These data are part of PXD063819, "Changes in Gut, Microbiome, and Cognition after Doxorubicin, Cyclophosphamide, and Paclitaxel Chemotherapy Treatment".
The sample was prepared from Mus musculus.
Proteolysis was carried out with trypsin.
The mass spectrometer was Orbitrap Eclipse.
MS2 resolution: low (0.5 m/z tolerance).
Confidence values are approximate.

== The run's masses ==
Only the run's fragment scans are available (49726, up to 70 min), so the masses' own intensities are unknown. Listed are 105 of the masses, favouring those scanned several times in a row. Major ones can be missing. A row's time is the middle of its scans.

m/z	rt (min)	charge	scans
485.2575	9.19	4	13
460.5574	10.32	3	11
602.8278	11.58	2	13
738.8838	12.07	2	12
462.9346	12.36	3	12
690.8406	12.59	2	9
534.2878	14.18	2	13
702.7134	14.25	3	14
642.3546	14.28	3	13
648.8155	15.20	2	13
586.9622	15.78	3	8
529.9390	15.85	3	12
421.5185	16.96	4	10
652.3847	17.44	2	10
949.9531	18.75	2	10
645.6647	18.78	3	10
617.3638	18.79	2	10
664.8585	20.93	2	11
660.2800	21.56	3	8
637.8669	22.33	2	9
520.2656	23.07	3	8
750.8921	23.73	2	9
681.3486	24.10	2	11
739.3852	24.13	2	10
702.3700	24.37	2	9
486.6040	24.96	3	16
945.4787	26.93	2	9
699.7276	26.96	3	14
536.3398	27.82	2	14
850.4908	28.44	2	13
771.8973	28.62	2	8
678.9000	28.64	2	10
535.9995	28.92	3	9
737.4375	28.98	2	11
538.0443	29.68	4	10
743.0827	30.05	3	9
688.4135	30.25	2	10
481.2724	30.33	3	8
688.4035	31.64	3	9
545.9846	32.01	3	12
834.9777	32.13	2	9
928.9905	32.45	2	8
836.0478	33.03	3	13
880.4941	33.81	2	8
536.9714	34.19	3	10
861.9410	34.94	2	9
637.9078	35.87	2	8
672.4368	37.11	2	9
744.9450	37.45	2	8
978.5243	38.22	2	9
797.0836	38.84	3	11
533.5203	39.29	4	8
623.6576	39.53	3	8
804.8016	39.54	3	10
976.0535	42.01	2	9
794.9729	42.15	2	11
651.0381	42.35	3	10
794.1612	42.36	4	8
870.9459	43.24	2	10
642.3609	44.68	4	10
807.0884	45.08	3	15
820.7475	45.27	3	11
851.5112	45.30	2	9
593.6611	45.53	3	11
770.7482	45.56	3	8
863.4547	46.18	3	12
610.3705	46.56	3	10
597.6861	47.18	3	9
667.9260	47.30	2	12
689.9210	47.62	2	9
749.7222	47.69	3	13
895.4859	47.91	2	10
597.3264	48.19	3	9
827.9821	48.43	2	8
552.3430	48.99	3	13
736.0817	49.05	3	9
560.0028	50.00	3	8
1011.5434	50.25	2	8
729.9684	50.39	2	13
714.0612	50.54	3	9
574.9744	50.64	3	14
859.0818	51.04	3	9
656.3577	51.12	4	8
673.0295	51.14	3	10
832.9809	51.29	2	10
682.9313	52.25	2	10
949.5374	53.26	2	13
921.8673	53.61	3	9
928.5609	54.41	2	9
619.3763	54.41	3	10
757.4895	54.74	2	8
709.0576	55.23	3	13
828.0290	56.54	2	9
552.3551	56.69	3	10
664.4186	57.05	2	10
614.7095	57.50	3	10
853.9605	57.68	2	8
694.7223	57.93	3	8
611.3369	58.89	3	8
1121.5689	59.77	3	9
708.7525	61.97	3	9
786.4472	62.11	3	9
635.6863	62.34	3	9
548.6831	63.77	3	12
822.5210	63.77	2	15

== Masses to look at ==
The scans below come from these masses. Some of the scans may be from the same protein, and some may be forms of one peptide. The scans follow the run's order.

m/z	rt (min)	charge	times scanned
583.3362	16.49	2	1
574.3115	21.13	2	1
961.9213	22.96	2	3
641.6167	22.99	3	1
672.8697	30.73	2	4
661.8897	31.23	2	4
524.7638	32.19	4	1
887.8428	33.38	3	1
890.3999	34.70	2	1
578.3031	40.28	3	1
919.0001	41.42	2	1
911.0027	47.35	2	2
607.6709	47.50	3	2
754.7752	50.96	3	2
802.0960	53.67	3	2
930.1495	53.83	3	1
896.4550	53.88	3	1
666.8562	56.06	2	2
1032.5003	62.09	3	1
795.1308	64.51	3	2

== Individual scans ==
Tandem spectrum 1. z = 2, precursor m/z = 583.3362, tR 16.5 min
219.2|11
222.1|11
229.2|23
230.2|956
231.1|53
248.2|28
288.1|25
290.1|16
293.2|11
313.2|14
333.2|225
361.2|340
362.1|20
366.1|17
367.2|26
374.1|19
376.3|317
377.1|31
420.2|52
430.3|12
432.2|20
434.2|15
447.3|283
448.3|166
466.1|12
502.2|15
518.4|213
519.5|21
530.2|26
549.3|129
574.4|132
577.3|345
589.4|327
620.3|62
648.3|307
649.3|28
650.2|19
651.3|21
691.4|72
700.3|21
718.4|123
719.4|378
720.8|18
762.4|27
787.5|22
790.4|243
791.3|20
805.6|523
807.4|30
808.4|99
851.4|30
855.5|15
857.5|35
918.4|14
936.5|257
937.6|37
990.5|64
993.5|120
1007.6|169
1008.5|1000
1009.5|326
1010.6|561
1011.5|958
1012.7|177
Potential peptides:
#1 (tmt)-MSEAAAK(tmt), very high
From: Angiotensin-converting enzyme 2 (Ace2, Q8R0I0)
Fragment annotation:
* 376.3 = y1
* 447.3 = y2
* 518.4 = y3
* 589.4 = y4
* 718.4 = y5
* 805.6 = y6
* 361.2 = b1
* 448.3 = b2
* 577.3 = b3
* 648.3 = b4
* 719.4 = b5
* 790.4 = b6
* 787.5 = y6-H2O
* 333.2 = a1
* 420.2 = a2
* 549.3 = a3
* 620.3 = a4
* 691.4 = a5
* 762.4 = a6
* 574.4 = prec-H2O^2+
* 362.1 = b1 13C
* 377.1 = y1 13C
* 519.5 = y3 13C
* 649.3 = b4 13C
* 791.3 = b6 13C

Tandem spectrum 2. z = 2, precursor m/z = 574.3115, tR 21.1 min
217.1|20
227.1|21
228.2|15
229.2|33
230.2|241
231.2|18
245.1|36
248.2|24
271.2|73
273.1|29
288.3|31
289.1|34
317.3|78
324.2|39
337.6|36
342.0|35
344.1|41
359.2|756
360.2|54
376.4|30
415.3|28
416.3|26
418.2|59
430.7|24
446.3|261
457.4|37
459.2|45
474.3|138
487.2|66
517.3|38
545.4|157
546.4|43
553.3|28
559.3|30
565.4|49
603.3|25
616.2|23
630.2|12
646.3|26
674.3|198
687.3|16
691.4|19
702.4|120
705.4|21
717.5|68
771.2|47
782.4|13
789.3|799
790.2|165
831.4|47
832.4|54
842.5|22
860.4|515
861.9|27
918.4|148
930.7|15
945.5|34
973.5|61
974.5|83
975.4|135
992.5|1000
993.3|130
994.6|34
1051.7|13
Potential peptides:
#1 (tmt)-SEVEDAIR, very high
From: Angiotensin-converting enzyme 2 (Ace2, Q8R0I0)
Fragment annotation:
* 288.3 = y2
* 359.2 = y3
* 474.3 = y4
* 603.3 = y5
* 702.4 = y6
* 831.4 = y7
* 317.3 = b1
* 446.3 = b2
* 545.4 = b3
* 674.3 = b4
* 789.3 = b5
* 860.4 = b6
* 973.5 = b7
* 271.2 = y2-NH3
* 842.5 = b6-H2O
* 289.1 = a1
* 418.2 = a2
* 517.3 = a3
* 646.3 = a4
* 832.4 = a6
* 945.5 = a7
* 565.4 = prec-H2O^2+
* 360.2 = y3 13C
* 546.4 = b3 13C
* 790.2 = b5 13C

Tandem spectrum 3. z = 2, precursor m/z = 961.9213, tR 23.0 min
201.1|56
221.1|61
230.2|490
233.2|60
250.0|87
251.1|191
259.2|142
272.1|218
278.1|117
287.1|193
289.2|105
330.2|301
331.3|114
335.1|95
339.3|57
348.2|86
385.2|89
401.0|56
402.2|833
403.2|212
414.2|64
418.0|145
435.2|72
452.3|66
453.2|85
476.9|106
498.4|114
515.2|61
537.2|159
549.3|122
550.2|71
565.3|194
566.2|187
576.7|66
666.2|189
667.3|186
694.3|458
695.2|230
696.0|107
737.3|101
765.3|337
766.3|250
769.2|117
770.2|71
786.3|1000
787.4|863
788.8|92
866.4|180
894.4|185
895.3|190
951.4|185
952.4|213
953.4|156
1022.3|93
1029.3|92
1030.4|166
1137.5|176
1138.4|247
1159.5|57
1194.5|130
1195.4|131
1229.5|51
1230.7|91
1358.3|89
Potential peptides:
#1 (tmt)-GDYEAEGADGYNYNR, very high
From: Angiotensin-converting enzyme 2 (Ace2, Q8R0I0)
Fragment annotation:
* 289.2 = y2
* 452.3 = y3
* 566.2 = y4
* 786.3 = y6
* 1029.3 = y9
* 515.2 = y9^2+
* 1229.5 = y11
* 287.1 = b1
* 402.2 = b2
* 565.3 = b3
* 694.3 = b4
* 765.3 = b5
* 894.4 = b6
* 951.4 = b7
* 1022.3 = b8
* 1137.5 = b9
* 1194.5 = b10
* 272.1 = y2-NH3
* 435.2 = y3-NH3
* 549.3 = y4-NH3
* 769.2 = y6-NH3
* 259.2 = a1
* 537.2 = a3
* 666.2 = a4
* 737.3 = a5
* 866.4 = a6
* 403.2 = b2 13C
* 695.2 = b4 13C
* 770.2 = y6-NH3 13C

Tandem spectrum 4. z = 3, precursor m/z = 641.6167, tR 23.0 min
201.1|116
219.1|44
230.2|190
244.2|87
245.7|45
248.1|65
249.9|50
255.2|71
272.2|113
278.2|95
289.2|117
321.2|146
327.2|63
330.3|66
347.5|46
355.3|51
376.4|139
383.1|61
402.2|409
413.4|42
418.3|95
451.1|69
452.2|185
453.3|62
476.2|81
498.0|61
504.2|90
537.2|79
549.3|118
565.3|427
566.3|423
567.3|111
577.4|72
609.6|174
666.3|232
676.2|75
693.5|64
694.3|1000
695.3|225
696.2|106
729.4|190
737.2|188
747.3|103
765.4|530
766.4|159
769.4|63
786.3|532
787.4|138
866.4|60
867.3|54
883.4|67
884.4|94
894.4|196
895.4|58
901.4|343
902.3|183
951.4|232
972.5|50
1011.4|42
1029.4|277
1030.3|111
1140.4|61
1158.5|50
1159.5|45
Same neutral mass as scan 3, at another charge and at about the same time. Recurring here: that scan's b5, b6, b7, y2, y3, y4, y6 and y9.
Potential peptides:
#1 (tmt)-GDYEAEGADGYNYNR, very high
From: Angiotensin-converting enzyme 2 (Ace2, Q8R0I0)
Fragment annotation:
* 289.2 = y2
* 452.2 = y3
* 566.3 = y4
* 729.4 = y5
* 786.3 = y6
* 901.4 = y7
* 451.1 = y7^2+
* 972.5 = y8
* 1029.4 = y9
* 1158.5 = y10
* 402.2 = b2
* 565.3 = b3
* 694.3 = b4
* 765.4 = b5
* 894.4 = b6
* 951.4 = b7
* 476.2 = b7^2+
* 272.2 = y2-NH3
* 549.3 = y4-NH3
* 769.4 = y6-NH3
* 883.4 = y7-H2O
* 1011.4 = y9-H2O
* 676.2 = b4-H2O
* 747.3 = b5-H2O
* 537.2 = a3
* 666.3 = a4
* 453.3 = y3 13C
* 567.3 = y4 13C
* 695.3 = b4 13C
* 766.4 = b5 13C
* 787.4 = y6 13C
* 895.4 = b6 13C
* 902.3 = y7 13C
* 1030.3 = y9 13C
* 1159.5 = y10 13C

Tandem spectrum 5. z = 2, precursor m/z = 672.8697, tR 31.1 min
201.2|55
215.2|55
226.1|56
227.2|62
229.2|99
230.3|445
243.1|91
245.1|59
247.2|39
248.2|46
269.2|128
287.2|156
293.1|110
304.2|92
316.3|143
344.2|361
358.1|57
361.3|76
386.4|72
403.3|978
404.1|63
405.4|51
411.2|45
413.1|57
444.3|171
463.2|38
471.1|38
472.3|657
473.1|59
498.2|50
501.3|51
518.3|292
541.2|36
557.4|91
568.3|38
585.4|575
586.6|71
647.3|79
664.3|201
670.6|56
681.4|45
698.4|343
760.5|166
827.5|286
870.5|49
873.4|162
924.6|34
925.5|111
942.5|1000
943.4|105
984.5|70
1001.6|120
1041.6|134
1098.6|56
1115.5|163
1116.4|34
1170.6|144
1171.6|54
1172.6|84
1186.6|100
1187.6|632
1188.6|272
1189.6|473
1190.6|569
Potential peptides:
#1 (tmt)-NQLIEDVER, very high
From: Angiotensin-converting enzyme 2 (Ace2, Q8R0I0)
Fragment annotation:
* 304.2 = y2
* 403.3 = y3
* 518.3 = y4
* 647.3 = y5
* 760.5 = y6
* 873.4 = y7
* 1001.6 = y8
* 344.2 = b1
* 472.3 = b2
* 585.4 = b3
* 698.4 = b4
* 827.5 = b5
* 942.5 = b6
* 1041.6 = b7
* 1170.6 = b8
* 287.2 = y2-NH3
* 984.5 = y8-NH3
* 568.3 = b3-NH3
* 681.4 = b4-NH3
* 924.6 = b6-H2O
* 925.5 = b6-NH3
* 316.3 = a1
* 444.3 = a2
* 557.4 = a3
* 404.1 = y3 13C
* 473.1 = b2 13C
* 586.6 = b3 13C
* 943.4 = b6 13C
* 1171.6 = b8 13C

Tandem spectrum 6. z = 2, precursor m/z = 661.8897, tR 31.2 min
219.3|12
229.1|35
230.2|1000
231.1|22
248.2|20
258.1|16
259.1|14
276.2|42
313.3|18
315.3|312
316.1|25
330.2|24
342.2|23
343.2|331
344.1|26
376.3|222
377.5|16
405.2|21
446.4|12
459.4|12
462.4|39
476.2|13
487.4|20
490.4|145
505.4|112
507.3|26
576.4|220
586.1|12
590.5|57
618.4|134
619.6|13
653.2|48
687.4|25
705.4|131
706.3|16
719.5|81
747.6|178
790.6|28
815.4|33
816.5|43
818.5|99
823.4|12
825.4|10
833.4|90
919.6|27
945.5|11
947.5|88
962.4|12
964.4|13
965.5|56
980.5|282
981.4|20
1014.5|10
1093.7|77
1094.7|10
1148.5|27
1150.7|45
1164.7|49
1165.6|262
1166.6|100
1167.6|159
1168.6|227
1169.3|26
Potential peptides:
#1 (tmt)-IFQEAEK(tmt), very high
From: Angiotensin-converting enzyme 2 (Ace2, Q8R0I0)
Fragment annotation:
* 376.3 = y1
* 505.4 = y2
* 576.4 = y3
* 705.4 = y4
* 833.4 = y5
* 980.5 = y6
* 343.2 = b1
* 490.4 = b2
* 618.4 = b3
* 747.6 = b4
* 818.5 = b5
* 947.5 = b6
* 687.4 = y4-H2O
* 815.4 = y5-H2O
* 816.5 = y5-NH3
* 315.3 = a1
* 462.4 = a2
* 590.5 = a3
* 719.5 = a4
* 919.6 = a6
* 377.5 = y1 13C
* 706.3 = y4 13C
* 981.4 = y6 13C

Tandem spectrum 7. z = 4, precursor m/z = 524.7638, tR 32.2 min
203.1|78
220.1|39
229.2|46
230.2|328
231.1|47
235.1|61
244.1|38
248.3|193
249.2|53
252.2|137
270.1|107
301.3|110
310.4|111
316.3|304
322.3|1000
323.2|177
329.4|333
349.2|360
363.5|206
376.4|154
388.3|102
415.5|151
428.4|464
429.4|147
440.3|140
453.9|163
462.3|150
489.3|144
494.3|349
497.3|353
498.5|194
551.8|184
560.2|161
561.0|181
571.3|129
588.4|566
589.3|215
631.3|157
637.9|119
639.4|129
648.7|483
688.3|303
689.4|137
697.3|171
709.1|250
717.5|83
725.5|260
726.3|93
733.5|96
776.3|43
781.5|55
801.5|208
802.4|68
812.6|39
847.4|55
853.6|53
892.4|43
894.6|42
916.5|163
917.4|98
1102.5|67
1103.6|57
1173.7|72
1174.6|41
Potential peptides:
#1 (tmt)-VVC(cam)HPTAWDLGHGDFR, very high
From: Angiotensin-converting enzyme 2 (Ace2, Q8R0I0)
Fragment annotation:
* 322.3 = y2
* 494.3 = y4
* 631.3 = y5
* 316.3 = y5^2+
* 688.3 = y6
* 801.5 = y7
* 916.5 = y8
* 1102.5 = y9
* 551.8 = y9^2+
* 1173.7 = y10
* 637.9 = y11^2+
* 329.4 = b1
* 428.4 = b2
* 588.4 = b3
* 725.5 = b4
* 363.5 = b4^2+
* 462.3 = b6^2+
* 648.7 = b9^2+
* 733.5 = b11^2+
* 639.4 = b9-H2O^2+
* 301.3 = a1
* 429.4 = b2 13C
* 589.3 = b3 13C
* 689.4 = y6 13C
* 726.3 = b4 13C
* 802.4 = y7 13C
* 917.4 = y8 13C
* 1103.6 = y9 13C
* 1174.6 = y10 13C

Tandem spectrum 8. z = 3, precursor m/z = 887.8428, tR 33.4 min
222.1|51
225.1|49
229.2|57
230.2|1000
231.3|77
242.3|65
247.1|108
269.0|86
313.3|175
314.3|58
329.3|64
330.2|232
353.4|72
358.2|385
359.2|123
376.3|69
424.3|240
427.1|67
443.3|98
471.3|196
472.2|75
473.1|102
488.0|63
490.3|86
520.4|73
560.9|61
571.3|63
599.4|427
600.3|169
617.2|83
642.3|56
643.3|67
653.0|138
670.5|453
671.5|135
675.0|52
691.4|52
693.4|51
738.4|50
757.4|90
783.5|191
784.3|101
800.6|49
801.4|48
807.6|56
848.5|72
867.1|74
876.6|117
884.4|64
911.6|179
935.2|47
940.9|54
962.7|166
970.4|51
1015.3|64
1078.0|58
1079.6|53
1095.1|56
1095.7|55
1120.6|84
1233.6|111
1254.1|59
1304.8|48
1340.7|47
Potential peptides:
#1 (tmt)-QLQALQQSGSSALSADK(tmt)NK(tmt), very high
From: Angiotensin-converting enzyme 2 (Ace2, Q8R0I0)
Fragment annotation:
* 376.3 = y1
* 490.3 = y2
* 424.3 = y3^2+
* 962.7 = y4
* 1120.6 = y6
* 560.9 = y6^2+
* 1233.6 = y7
* 617.2 = y7^2+
* 1304.8 = y8
* 653.0 = y8^2+
* 358.2 = b1
* 471.3 = b2
* 599.4 = b3
* 670.5 = b4
* 783.5 = b5
* 911.6 = b6
* 1340.7 = b11-NH3
* 330.2 = a1
* 443.3 = a2
* 359.2 = b1 13C
* 472.2 = b2 13C
* 600.3 = b3 13C
* 671.5 = b4 13C

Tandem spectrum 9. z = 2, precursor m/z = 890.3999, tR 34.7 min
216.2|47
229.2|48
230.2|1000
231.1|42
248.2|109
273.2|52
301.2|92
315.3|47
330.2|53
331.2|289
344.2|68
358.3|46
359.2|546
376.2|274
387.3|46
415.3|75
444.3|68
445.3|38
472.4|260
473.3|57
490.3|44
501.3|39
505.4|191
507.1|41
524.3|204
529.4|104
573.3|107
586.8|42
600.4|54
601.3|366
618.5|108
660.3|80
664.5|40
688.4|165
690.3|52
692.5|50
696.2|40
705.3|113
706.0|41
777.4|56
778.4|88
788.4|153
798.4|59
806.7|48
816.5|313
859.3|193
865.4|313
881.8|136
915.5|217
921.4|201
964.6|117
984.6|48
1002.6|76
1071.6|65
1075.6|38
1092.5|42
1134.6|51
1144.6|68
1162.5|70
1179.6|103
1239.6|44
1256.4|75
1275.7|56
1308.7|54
Potential peptides:
#1 (tmt)-ANNYNDYGDYWR, very high
From: Angiotensin-converting enzyme 2 (Ace2, Q8R0I0)
Fragment annotation:
* 524.3 = y3
* 859.3 = y6
* 301.2 = b1
* 415.3 = b2
* 529.4 = b3
* 692.5 = b4
* 921.4 = b6
* 1256.4 = b9
* 344.2 = y2-NH3
* 788.4 = b5-H2O
* 1239.6 = b9-NH3
* 273.2 = a1
* 387.3 = a2
* 501.3 = a3
* 664.5 = a4
* 778.4 = a5
* 881.8 = prec-H2O^2+

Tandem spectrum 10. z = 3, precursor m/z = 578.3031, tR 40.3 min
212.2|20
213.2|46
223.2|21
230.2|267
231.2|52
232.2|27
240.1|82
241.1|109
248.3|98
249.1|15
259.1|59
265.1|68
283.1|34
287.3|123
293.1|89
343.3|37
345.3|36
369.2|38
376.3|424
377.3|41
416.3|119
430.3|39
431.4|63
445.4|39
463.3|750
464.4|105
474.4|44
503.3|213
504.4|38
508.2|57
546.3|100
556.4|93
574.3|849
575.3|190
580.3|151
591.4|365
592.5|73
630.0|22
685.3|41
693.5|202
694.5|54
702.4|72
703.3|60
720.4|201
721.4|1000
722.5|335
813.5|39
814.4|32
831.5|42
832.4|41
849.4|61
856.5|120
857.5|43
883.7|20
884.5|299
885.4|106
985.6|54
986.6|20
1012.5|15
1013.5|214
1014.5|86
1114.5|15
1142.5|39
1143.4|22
Potential peptides:
#1 (tmt)-WSAFYEEQSK(tmt), very high
From: Angiotensin-converting enzyme 2 (Ace2, Q8R0I0)
Fragment annotation:
* 376.3 = y1
* 463.3 = y2
* 591.4 = y3
* 720.4 = y4
* 849.4 = y5
* 1012.5 = y6
* 580.3 = y7^2+
* 416.3 = b1
* 503.3 = b2
* 574.3 = b3
* 721.4 = b4
* 884.5 = b5
* 1013.5 = b6
* 1142.5 = b7
* 445.4 = y2-H2O
* 702.4 = y4-H2O
* 831.5 = y5-H2O
* 556.4 = b3-H2O
* 546.3 = a3
* 856.5 = a5
* 377.3 = y1 13C
* 464.4 = y2 13C
* 504.4 = b2 13C
* 575.3 = b3 13C
* 592.5 = y3 13C
* 722.5 = b4 13C
* 885.4 = b5 13C
* 1014.5 = b6 13C
* 1143.4 = b7 13C

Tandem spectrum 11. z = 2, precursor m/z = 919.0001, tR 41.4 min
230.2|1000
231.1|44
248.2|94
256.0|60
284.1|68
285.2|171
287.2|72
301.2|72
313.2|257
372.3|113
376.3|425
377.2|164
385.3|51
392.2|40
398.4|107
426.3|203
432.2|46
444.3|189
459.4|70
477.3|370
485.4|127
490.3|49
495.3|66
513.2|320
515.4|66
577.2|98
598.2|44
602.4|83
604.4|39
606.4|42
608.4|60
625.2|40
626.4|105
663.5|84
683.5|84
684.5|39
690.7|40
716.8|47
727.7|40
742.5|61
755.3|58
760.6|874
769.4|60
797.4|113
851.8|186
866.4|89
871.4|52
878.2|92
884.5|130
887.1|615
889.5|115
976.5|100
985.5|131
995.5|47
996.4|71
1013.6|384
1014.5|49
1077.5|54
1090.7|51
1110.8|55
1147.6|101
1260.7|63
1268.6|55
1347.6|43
Potential peptides:
#1 (tmt)-M(ox)LSLGNSEPWTK(tmt), very high
From: Angiotensin-converting enzyme 2 (Ace2, Q8R0I0)
Fragment annotation:
* 376.3 = y1
* 477.3 = y2
* 663.5 = y3
* 760.6 = y4
* 889.5 = y5
* 976.5 = y6
* 1090.7 = y7
* 1147.6 = y8
* 1260.7 = y9
* 1347.6 = y10
* 377.2 = b1
* 490.3 = b2
* 577.2 = b3
* 1077.5 = b8
* 742.5 = y4-H2O
* 871.4 = y5-H2O

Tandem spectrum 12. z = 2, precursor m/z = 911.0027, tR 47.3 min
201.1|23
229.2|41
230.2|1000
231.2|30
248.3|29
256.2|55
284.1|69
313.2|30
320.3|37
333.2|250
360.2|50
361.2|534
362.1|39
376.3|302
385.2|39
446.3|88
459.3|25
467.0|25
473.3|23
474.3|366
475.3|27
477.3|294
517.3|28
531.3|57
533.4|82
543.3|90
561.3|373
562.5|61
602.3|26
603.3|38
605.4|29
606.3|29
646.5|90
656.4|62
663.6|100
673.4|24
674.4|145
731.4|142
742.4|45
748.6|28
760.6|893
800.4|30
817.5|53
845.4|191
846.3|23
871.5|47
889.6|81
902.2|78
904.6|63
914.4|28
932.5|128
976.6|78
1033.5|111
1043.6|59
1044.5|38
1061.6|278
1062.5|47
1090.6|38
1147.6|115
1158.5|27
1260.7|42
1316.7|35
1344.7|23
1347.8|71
Compared with scan 11, this peptide measures about 15.99 Da lighter. Shared peaks include that scan's y3, y4, y5, y6, y7, y8, y9 and y10. Shifted by that mass: that scan's b1 to 361.2, b2 to 474.3, b3 to 561.3, b8 to 1061.6.
Potential peptides:
#1 (tmt)-MLSLGNSEPWTK(tmt), very high
From: Angiotensin-converting enzyme 2 (Ace2, Q8R0I0)
Fragment annotation:
* 376.3 = y1
* 477.3 = y2
* 663.6 = y3
* 760.6 = y4
* 889.6 = y5
* 976.6 = y6
* 1090.6 = y7
* 1147.6 = y8
* 1260.7 = y9
* 1347.8 = y10
* 361.2 = b1
* 474.3 = b2
* 561.3 = b3
* 674.4 = b4
* 731.4 = b5
* 845.4 = b6
* 932.5 = b7
* 1061.6 = b8
* 1158.5 = b9
* 1344.7 = b10
* 459.3 = y2-H2O
* 742.4 = y4-H2O
* 871.5 = y5-H2O
* 543.3 = b3-H2O
* 656.4 = b4-H2O
* 914.4 = b7-H2O
* 1043.6 = b8-H2O
* 333.2 = a1
* 446.3 = a2
* 533.4 = a3
* 646.5 = a4
* 817.5 = a6
* 904.6 = a7
* 1033.5 = a8
* 1316.7 = a10
* 902.2 = prec-H2O^2+
* 362.1 = b1 13C
* 475.3 = b2 13C
* 562.5 = b3 13C
* 846.3 = b6 13C
* 1062.5 = b8 13C

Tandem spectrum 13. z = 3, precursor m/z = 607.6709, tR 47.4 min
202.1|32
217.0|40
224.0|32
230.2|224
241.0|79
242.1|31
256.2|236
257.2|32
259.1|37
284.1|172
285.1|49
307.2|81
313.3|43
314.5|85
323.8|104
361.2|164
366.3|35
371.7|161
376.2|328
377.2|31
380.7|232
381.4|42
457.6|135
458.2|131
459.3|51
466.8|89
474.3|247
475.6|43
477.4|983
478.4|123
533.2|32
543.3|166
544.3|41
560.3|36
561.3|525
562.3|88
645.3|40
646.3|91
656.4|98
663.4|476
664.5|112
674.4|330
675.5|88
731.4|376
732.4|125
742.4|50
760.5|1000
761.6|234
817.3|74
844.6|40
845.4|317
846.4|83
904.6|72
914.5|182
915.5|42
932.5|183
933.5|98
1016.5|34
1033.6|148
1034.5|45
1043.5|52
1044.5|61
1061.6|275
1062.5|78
The same neutral mass as scan 12, at another charge and at about the same time. Recurring here: scan 12's b5, b6, b7, b8, y1, y2, y3 and y4.
Potential peptides:
#1 (tmt)-MLSLGNSEPWTK(tmt), very high
From: Angiotensin-converting enzyme 2 (Ace2, Q8R0I0)
Fragment annotation:
* 376.2 = y1
* 477.4 = y2
* 663.4 = y3
* 760.5 = y4
* 380.7 = y4^2+
* 361.2 = b1
* 474.3 = b2
* 561.3 = b3
* 731.4 = b5
* 845.4 = b6
* 932.5 = b7
* 466.8 = b7^2+
* 1061.6 = b8
* 645.3 = y3-H2O
* 742.4 = y4-H2O
* 543.3 = b3-H2O
* 656.4 = b4-H2O
* 914.5 = b7-H2O
* 1043.5 = b8-H2O
* 1044.5 = b8-NH3
* 646.3 = y3-NH3 or a4
* 674.4 = b4 or y10^2+
* 377.2 = y1 13C
* 478.4 = y2 13C
* 544.3 = b3-H2O 13C
* 562.3 = b3 13C
* 664.5 = y3 13C
* 732.4 = b5 13C
* 761.6 = y4 13C
* 846.4 = b6 13C
* 933.5 = b7 13C
* 1062.5 = b8 13C

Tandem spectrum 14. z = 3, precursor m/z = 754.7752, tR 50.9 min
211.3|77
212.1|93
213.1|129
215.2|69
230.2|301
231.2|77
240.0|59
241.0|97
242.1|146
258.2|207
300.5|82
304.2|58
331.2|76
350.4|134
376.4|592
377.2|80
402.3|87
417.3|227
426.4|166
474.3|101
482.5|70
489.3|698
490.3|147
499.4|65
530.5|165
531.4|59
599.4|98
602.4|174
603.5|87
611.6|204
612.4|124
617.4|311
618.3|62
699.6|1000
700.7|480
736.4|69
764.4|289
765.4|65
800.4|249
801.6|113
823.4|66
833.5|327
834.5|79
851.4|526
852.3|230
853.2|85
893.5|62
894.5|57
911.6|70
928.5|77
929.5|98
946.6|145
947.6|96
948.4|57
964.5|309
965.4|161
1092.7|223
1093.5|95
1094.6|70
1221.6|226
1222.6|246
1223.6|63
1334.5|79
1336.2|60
Potential peptides:
#1 (tmt)-TAQSFSLQEIQTPIIK(tmt), very high
From: Angiotensin-converting enzyme 2 (Ace2, Q8R0I0)
Fragment annotation:
* 376.4 = y1
* 489.3 = y2
* 602.4 = y3
* 699.6 = y4
* 350.4 = y4^2+
* 800.4 = y5
* 928.5 = y6
* 331.2 = b1
* 402.3 = b2
* 530.5 = b3
* 617.4 = b4
* 764.4 = b5
* 851.4 = b6
* 426.4 = b6^2+
* 964.5 = b7
* 1092.7 = b8
* 1221.6 = b9
* 611.6 = b9^2+
* 911.6 = y6-NH3
* 599.4 = b4-H2O
* 833.5 = b6-H2O
* 946.6 = b7-H2O
* 736.4 = a5
* 377.2 = y1 13C
* 490.3 = y2 13C
* 531.4 = b3 13C
* 603.5 = y3 13C
* 618.3 = b4 13C
* 700.7 = y4 13C
* 765.4 = b5 13C
* 801.6 = y5 13C
* 852.3 = b6 13C
* 947.6 = b7-H2O 13C
* 965.4 = b7 13C
* 1093.5 = b8 13C

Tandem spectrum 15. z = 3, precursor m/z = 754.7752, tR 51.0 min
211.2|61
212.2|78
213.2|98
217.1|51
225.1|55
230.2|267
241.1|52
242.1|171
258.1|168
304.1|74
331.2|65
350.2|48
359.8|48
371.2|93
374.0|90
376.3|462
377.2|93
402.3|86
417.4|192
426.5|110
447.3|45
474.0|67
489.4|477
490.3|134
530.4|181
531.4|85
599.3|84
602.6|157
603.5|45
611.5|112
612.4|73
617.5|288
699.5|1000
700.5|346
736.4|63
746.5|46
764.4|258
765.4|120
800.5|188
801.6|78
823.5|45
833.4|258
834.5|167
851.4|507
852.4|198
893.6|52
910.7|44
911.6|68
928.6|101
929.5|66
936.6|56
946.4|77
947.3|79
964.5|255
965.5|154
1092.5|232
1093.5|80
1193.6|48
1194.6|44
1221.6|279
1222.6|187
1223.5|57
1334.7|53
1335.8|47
The same precursor as scan 14 and at about the same time. The peaks in common include scan 14's b9, b9^2+, y1, y2, y4, y4^2+, y5 and y6.
Potential peptides:
#1 (tmt)-TAQSFSLQEIQTPIIK(tmt), very high
From: Angiotensin-converting enzyme 2 (Ace2, Q8R0I0)
Fragment annotation:
* 376.3 = y1
* 489.4 = y2
* 699.5 = y4
* 350.2 = y4^2+
* 800.5 = y5
* 928.6 = y6
* 331.2 = b1
* 402.3 = b2
* 530.4 = b3
* 617.5 = b4
* 764.4 = b5
* 851.4 = b6
* 964.5 = b7
* 1092.5 = b8
* 1221.6 = b9
* 611.5 = b9^2+
* 1334.7 = b10
* 910.7 = y6-H2O
* 911.6 = y6-NH3
* 599.3 = b4-H2O
* 833.4 = b6-H2O
* 946.4 = b7-H2O
* 736.4 = a5
* 936.6 = a7
* 602.6 = b9-H2O^2+ or y3
* 377.2 = y1 13C
* 490.3 = y2 13C
* 531.4 = b3 13C
* 700.5 = y4 13C
* 765.4 = b5 13C
* 801.6 = y5 13C
* 834.5 = b6-H2O 13C
* 852.4 = b6 13C
* 929.5 = y6 13C
* 965.5 = b7 13C
* 1093.5 = b8 13C
* 1222.6 = b9 13C
* 1335.8 = b10 13C

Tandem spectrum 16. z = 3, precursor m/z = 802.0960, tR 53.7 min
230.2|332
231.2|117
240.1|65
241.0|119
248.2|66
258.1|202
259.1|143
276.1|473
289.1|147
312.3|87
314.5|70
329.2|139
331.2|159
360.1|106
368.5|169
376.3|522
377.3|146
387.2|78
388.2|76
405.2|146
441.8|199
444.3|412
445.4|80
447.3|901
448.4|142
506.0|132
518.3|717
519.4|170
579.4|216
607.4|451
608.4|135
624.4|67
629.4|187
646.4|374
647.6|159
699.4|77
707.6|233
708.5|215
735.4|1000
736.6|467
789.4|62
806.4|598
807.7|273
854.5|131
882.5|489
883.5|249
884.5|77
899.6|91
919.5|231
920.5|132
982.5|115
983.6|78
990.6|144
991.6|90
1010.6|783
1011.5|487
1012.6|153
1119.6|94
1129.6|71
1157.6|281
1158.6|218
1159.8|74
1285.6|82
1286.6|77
Potential peptides:
#1 (tmt)-TIYQFQFQEALC(cam)QAAK(tmt), very high
From: Angiotensin-converting enzyme 2 (Ace2, Q8R0I0)
Fragment annotation:
* 376.3 = y1
* 447.3 = y2
* 518.3 = y3
* 646.4 = y4
* 806.4 = y5
* 919.5 = y6
* 990.6 = y7
* 1119.6 = y8
* 624.4 = y9^2+
* 899.6 = y13^2+
* 331.2 = b1
* 444.3 = b2
* 607.4 = b3
* 735.4 = b4
* 882.5 = b5
* 1010.6 = b6
* 1157.6 = b7
* 1285.6 = b8
* 629.4 = y4-NH3
* 789.4 = y5-NH3
* 854.5 = a5
* 982.5 = a6
* 1129.6 = a7
* 579.4 = a3 or b7^2+
* 377.3 = y1 13C
* 445.4 = b2 13C
* 448.4 = y2 13C
* 519.4 = y3 13C
* 608.4 = b3 13C
* 736.6 = b4 13C
* 883.5 = b5 13C
* 920.5 = y6 13C
* 991.6 = y7 13C
* 1011.5 = b6 13C
* 1158.6 = b7 13C
* 1286.6 = b8 13C

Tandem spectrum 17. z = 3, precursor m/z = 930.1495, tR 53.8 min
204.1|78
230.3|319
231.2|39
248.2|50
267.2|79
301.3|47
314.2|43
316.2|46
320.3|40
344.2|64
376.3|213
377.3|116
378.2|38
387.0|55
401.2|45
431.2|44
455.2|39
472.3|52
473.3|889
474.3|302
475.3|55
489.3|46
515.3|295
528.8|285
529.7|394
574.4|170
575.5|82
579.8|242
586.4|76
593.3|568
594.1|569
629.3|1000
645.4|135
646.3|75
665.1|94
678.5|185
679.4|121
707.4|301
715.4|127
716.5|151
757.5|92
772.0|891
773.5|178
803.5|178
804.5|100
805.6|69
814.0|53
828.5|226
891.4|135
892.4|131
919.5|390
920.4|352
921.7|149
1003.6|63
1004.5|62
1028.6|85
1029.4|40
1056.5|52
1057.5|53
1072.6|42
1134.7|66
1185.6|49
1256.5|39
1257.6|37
Potential peptides:
#1 (tmt)-NGANEGFHEAVGEIMSLSAATPK(tmt), very high
From: Angiotensin-converting enzyme 2 (Ace2, Q8R0I0)
Fragment annotation:
* 376.3 = y1
* 473.3 = y2
* 574.4 = y3
* 645.4 = y4
* 716.5 = y5
* 803.5 = y6
* 1003.6 = y8
* 1134.7 = y9
* 773.5 = y20^3+
* 344.2 = b1
* 401.2 = b2
* 472.3 = b3
* 586.4 = b4
* 715.4 = b5
* 919.5 = b7
* 1056.5 = b8
* 528.8 = b8^2+
* 593.3 = b9^2+
* 1256.5 = b10
* 678.5 = b11^2+
* 1072.6 = b19^2+
* 455.2 = b3-NH3
* 316.2 = a1
* 891.4 = a7
* 474.3 = y2 13C
* 575.5 = y3 13C
* 646.3 = y4 13C
* 804.5 = y6 13C
* 1257.6 = b10 13C

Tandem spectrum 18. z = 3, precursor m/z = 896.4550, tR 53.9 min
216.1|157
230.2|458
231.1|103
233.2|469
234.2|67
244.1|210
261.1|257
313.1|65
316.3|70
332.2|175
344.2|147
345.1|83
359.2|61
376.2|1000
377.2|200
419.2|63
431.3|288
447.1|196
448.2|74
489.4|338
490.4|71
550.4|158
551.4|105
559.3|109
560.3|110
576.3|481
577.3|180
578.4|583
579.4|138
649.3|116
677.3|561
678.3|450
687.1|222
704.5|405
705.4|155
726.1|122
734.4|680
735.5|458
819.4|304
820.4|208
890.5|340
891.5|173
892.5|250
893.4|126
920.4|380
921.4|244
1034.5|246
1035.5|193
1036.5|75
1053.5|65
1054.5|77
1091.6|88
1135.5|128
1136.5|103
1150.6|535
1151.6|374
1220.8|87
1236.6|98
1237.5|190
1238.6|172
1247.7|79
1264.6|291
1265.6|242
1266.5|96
Potential peptides:
#1 (tmt)-NSFVGWNTEWSPYADQSIK(tmt), very high
From: Angiotensin-converting enzyme 2 (Ace2, Q8R0I0)
Fragment annotation:
* 376.2 = y1
* 489.4 = y2
* 576.3 = y3
* 704.5 = y4
* 819.4 = y5
* 890.5 = y6
* 1053.5 = y7
* 1150.6 = y8
* 1237.5 = y9
* 344.2 = b1
* 431.3 = b2
* 216.1 = b2^2+
* 578.4 = b3
* 677.3 = b4
* 734.4 = b5
* 920.4 = b6
* 1034.5 = b7
* 1135.5 = b8
* 1264.6 = b9
* 726.1 = b10^2+
* 359.2 = y1-NH3
* 559.3 = y3-NH3
* 560.3 = b3-H2O
* 1247.7 = b9-NH3
* 316.3 = a1
* 550.4 = a3
* 649.3 = a4
* 892.5 = a6
* 377.2 = y1 13C
* 490.4 = y2 13C
* 577.3 = y3 13C
* 579.4 = b3 13C
* 705.4 = y4 13C
* 820.4 = y5 13C
* 891.5 = y6 13C
* 921.4 = b6 13C
* 1035.5 = b7 13C
* 1136.5 = b8 13C
* 1151.6 = y8 13C
* 1238.6 = y9 13C
* 1265.6 = b9 13C

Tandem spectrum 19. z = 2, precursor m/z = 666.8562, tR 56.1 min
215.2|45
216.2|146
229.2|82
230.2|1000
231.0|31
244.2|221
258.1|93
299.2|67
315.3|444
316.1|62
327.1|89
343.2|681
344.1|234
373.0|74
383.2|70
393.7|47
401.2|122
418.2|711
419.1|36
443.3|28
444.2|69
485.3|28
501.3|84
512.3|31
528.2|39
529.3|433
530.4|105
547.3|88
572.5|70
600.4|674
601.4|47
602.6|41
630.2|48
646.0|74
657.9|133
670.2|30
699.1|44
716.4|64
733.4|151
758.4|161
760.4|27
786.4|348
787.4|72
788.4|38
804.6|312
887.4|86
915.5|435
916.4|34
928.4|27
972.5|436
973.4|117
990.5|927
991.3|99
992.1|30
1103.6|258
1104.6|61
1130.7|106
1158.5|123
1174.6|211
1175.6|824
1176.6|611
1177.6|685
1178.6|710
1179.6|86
Potential peptides:
#1 (tmt)-LWAWEGWR, very high
From: Angiotensin-converting enzyme 2 (Ace2, Q8R0I0)
Fragment annotation:
* 418.2 = y3
* 547.3 = y4
* 733.4 = y5
* 804.6 = y6
* 990.5 = y7
* 343.2 = b1
* 529.3 = b2
* 600.4 = b3
* 786.4 = b4
* 915.5 = b5
* 972.5 = b6
* 1158.5 = b7
* 401.2 = y3-NH3
* 512.3 = b2-NH3
* 315.3 = a1
* 501.3 = a2
* 572.5 = a3
* 758.4 = a4
* 657.9 = prec-H2O^2+
* 419.1 = y3 13C
* 530.4 = b2 13C
* 601.4 = b3 13C
* 916.4 = b5 13C
* 973.4 = b6 13C
* 991.3 = y7 13C

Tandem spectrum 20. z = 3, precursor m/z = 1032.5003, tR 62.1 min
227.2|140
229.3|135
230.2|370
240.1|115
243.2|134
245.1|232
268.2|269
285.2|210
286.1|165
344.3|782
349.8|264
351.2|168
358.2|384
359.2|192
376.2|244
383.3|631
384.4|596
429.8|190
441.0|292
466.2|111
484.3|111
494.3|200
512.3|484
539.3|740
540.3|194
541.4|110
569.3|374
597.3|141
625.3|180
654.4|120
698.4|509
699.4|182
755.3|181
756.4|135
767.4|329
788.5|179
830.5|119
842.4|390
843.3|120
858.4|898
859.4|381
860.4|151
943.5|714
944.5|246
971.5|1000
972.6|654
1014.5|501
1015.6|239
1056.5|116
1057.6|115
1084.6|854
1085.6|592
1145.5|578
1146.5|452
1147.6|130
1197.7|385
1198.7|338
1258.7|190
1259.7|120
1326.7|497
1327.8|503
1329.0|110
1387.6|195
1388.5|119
Potential peptides:
#1 (tmt)-NPQEC(cam)LLLEPGLDEIMATSTDYNSR, very high
From: Angiotensin-converting enzyme 2 (Ace2, Q8R0I0)
Fragment annotation:
* 376.2 = y3
* 539.3 = y4
* 654.4 = y5
* 755.3 = y6
* 842.4 = y7
* 943.5 = y8
* 1014.5 = y9
* 1145.5 = y10
* 1258.7 = y11
* 1387.6 = y12
* 344.3 = b1
* 569.3 = b3
* 285.2 = b3^2+
* 698.4 = b4
* 349.8 = b4^2+
* 858.4 = b5
* 429.8 = b5^2+
* 971.5 = b6
* 1084.6 = b7
* 1197.7 = b8
* 1326.7 = b9
* 245.1 = y2-NH3
* 788.5 = b12-H2O^2+
* 830.5 = a5
* 540.3 = y4 13C
* 699.4 = b4 13C
* 843.3 = y7 13C
* 859.4 = b5 13C
* 944.5 = y8 13C
* 972.6 = b6 13C
* 1015.6 = y9 13C
* 1085.6 = b7 13C
* 1146.5 = y10 13C
* 1198.7 = b8 13C
* 1259.7 = y11 13C
* 1388.5 = y12 13C

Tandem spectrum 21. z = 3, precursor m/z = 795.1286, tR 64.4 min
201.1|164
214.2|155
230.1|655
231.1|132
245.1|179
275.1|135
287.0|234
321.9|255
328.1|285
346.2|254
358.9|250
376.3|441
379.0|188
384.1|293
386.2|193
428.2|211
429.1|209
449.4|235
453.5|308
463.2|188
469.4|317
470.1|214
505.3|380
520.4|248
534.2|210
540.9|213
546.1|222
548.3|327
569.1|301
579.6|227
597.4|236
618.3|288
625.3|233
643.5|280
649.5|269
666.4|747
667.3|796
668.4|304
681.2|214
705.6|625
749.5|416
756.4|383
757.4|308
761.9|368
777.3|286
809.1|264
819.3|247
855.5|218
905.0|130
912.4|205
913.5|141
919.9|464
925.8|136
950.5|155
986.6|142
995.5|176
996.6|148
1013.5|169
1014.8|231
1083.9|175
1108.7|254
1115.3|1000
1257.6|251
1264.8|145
Potential peptides:
#1 (tmt)-QALTIVGTLPFTYMLEK(tmt), very high
From: Angiotensin-converting enzyme 2 (Ace2, Q8R0I0)
Fragment annotation:
* 376.3 = y1
* 505.3 = y2
* 618.3 = y3
* 749.5 = y4
* 1257.6 = y8
* 643.5 = b4
* 756.4 = b5
* 855.5 = b6
* 625.3 = b4-H2O
* 1108.7 = b9-H2O
* 809.1 = b13-H2O^2+
* 912.4 = y5 or b7
* 1013.5 = y6 or b8

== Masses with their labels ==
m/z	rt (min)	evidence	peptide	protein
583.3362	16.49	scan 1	(tmt)-MSEAAAK(tmt)	Ace2
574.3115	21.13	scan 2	(tmt)-SEVEDAIR	Ace2
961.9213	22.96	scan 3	(tmt)-GDYEAEGADGYNYNR	Ace2
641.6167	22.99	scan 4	(tmt)-GDYEAEGADGYNYNR	Ace2
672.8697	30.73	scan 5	(tmt)-NQLIEDVER	Ace2
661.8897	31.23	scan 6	(tmt)-IFQEAEK(tmt)	Ace2
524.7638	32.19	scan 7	(tmt)-VVC(cam)HPTAWDLGHGDFR	Ace2
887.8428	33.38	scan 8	(tmt)-QLQALQQSGSSALSADK(tmt)NK(tmt)	Ace2
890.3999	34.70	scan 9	(tmt)-ANNYNDYGDYWR	Ace2
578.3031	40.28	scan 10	(tmt)-WSAFYEEQSK(tmt)	Ace2
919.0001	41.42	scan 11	(tmt)-M(ox)LSLGNSEPWTK(tmt)	Ace2
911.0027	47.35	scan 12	(tmt)-MLSLGNSEPWTK(tmt)	Ace2
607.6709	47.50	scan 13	(tmt)-MLSLGNSEPWTK(tmt)	Ace2
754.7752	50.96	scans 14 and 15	(tmt)-TAQSFSLQEIQTPIIK(tmt)	Ace2
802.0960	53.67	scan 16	(tmt)-TIYQFQFQEALC(cam)QAAK(tmt)	Ace2
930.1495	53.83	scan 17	(tmt)-NGANEGFHEAVGEIMSLSAATPK(tmt)	Ace2
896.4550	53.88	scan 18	(tmt)-NSFVGWNTEWSPYADQSIK(tmt)	Ace2
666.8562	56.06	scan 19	(tmt)-LWAWEGWR	Ace2
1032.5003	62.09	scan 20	(tmt)-NPQEC(cam)LLLEPGLDEIMATSTDYNSR	Ace2
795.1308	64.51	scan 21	(tmt)-QALTIVGTLPFTYMLEK(tmt)	Ace2

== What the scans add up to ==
- Scans 1, 2, 3, 4, 5, 6, 7, 8, 9, 10, 11, 12, 13, 14, 15, 16, 17, 18, 19, 20 and 21: 17 peptides of Angiotensin-converting enzyme 2 (Ace2, Q8R0I0). These scans cover residues 62-94, 96-114, 137-169, 193-228, 307-313, 342-357, 394-416, 442-458, 519-534, 557-568, 601-619 and 698-705 of its 805 residues.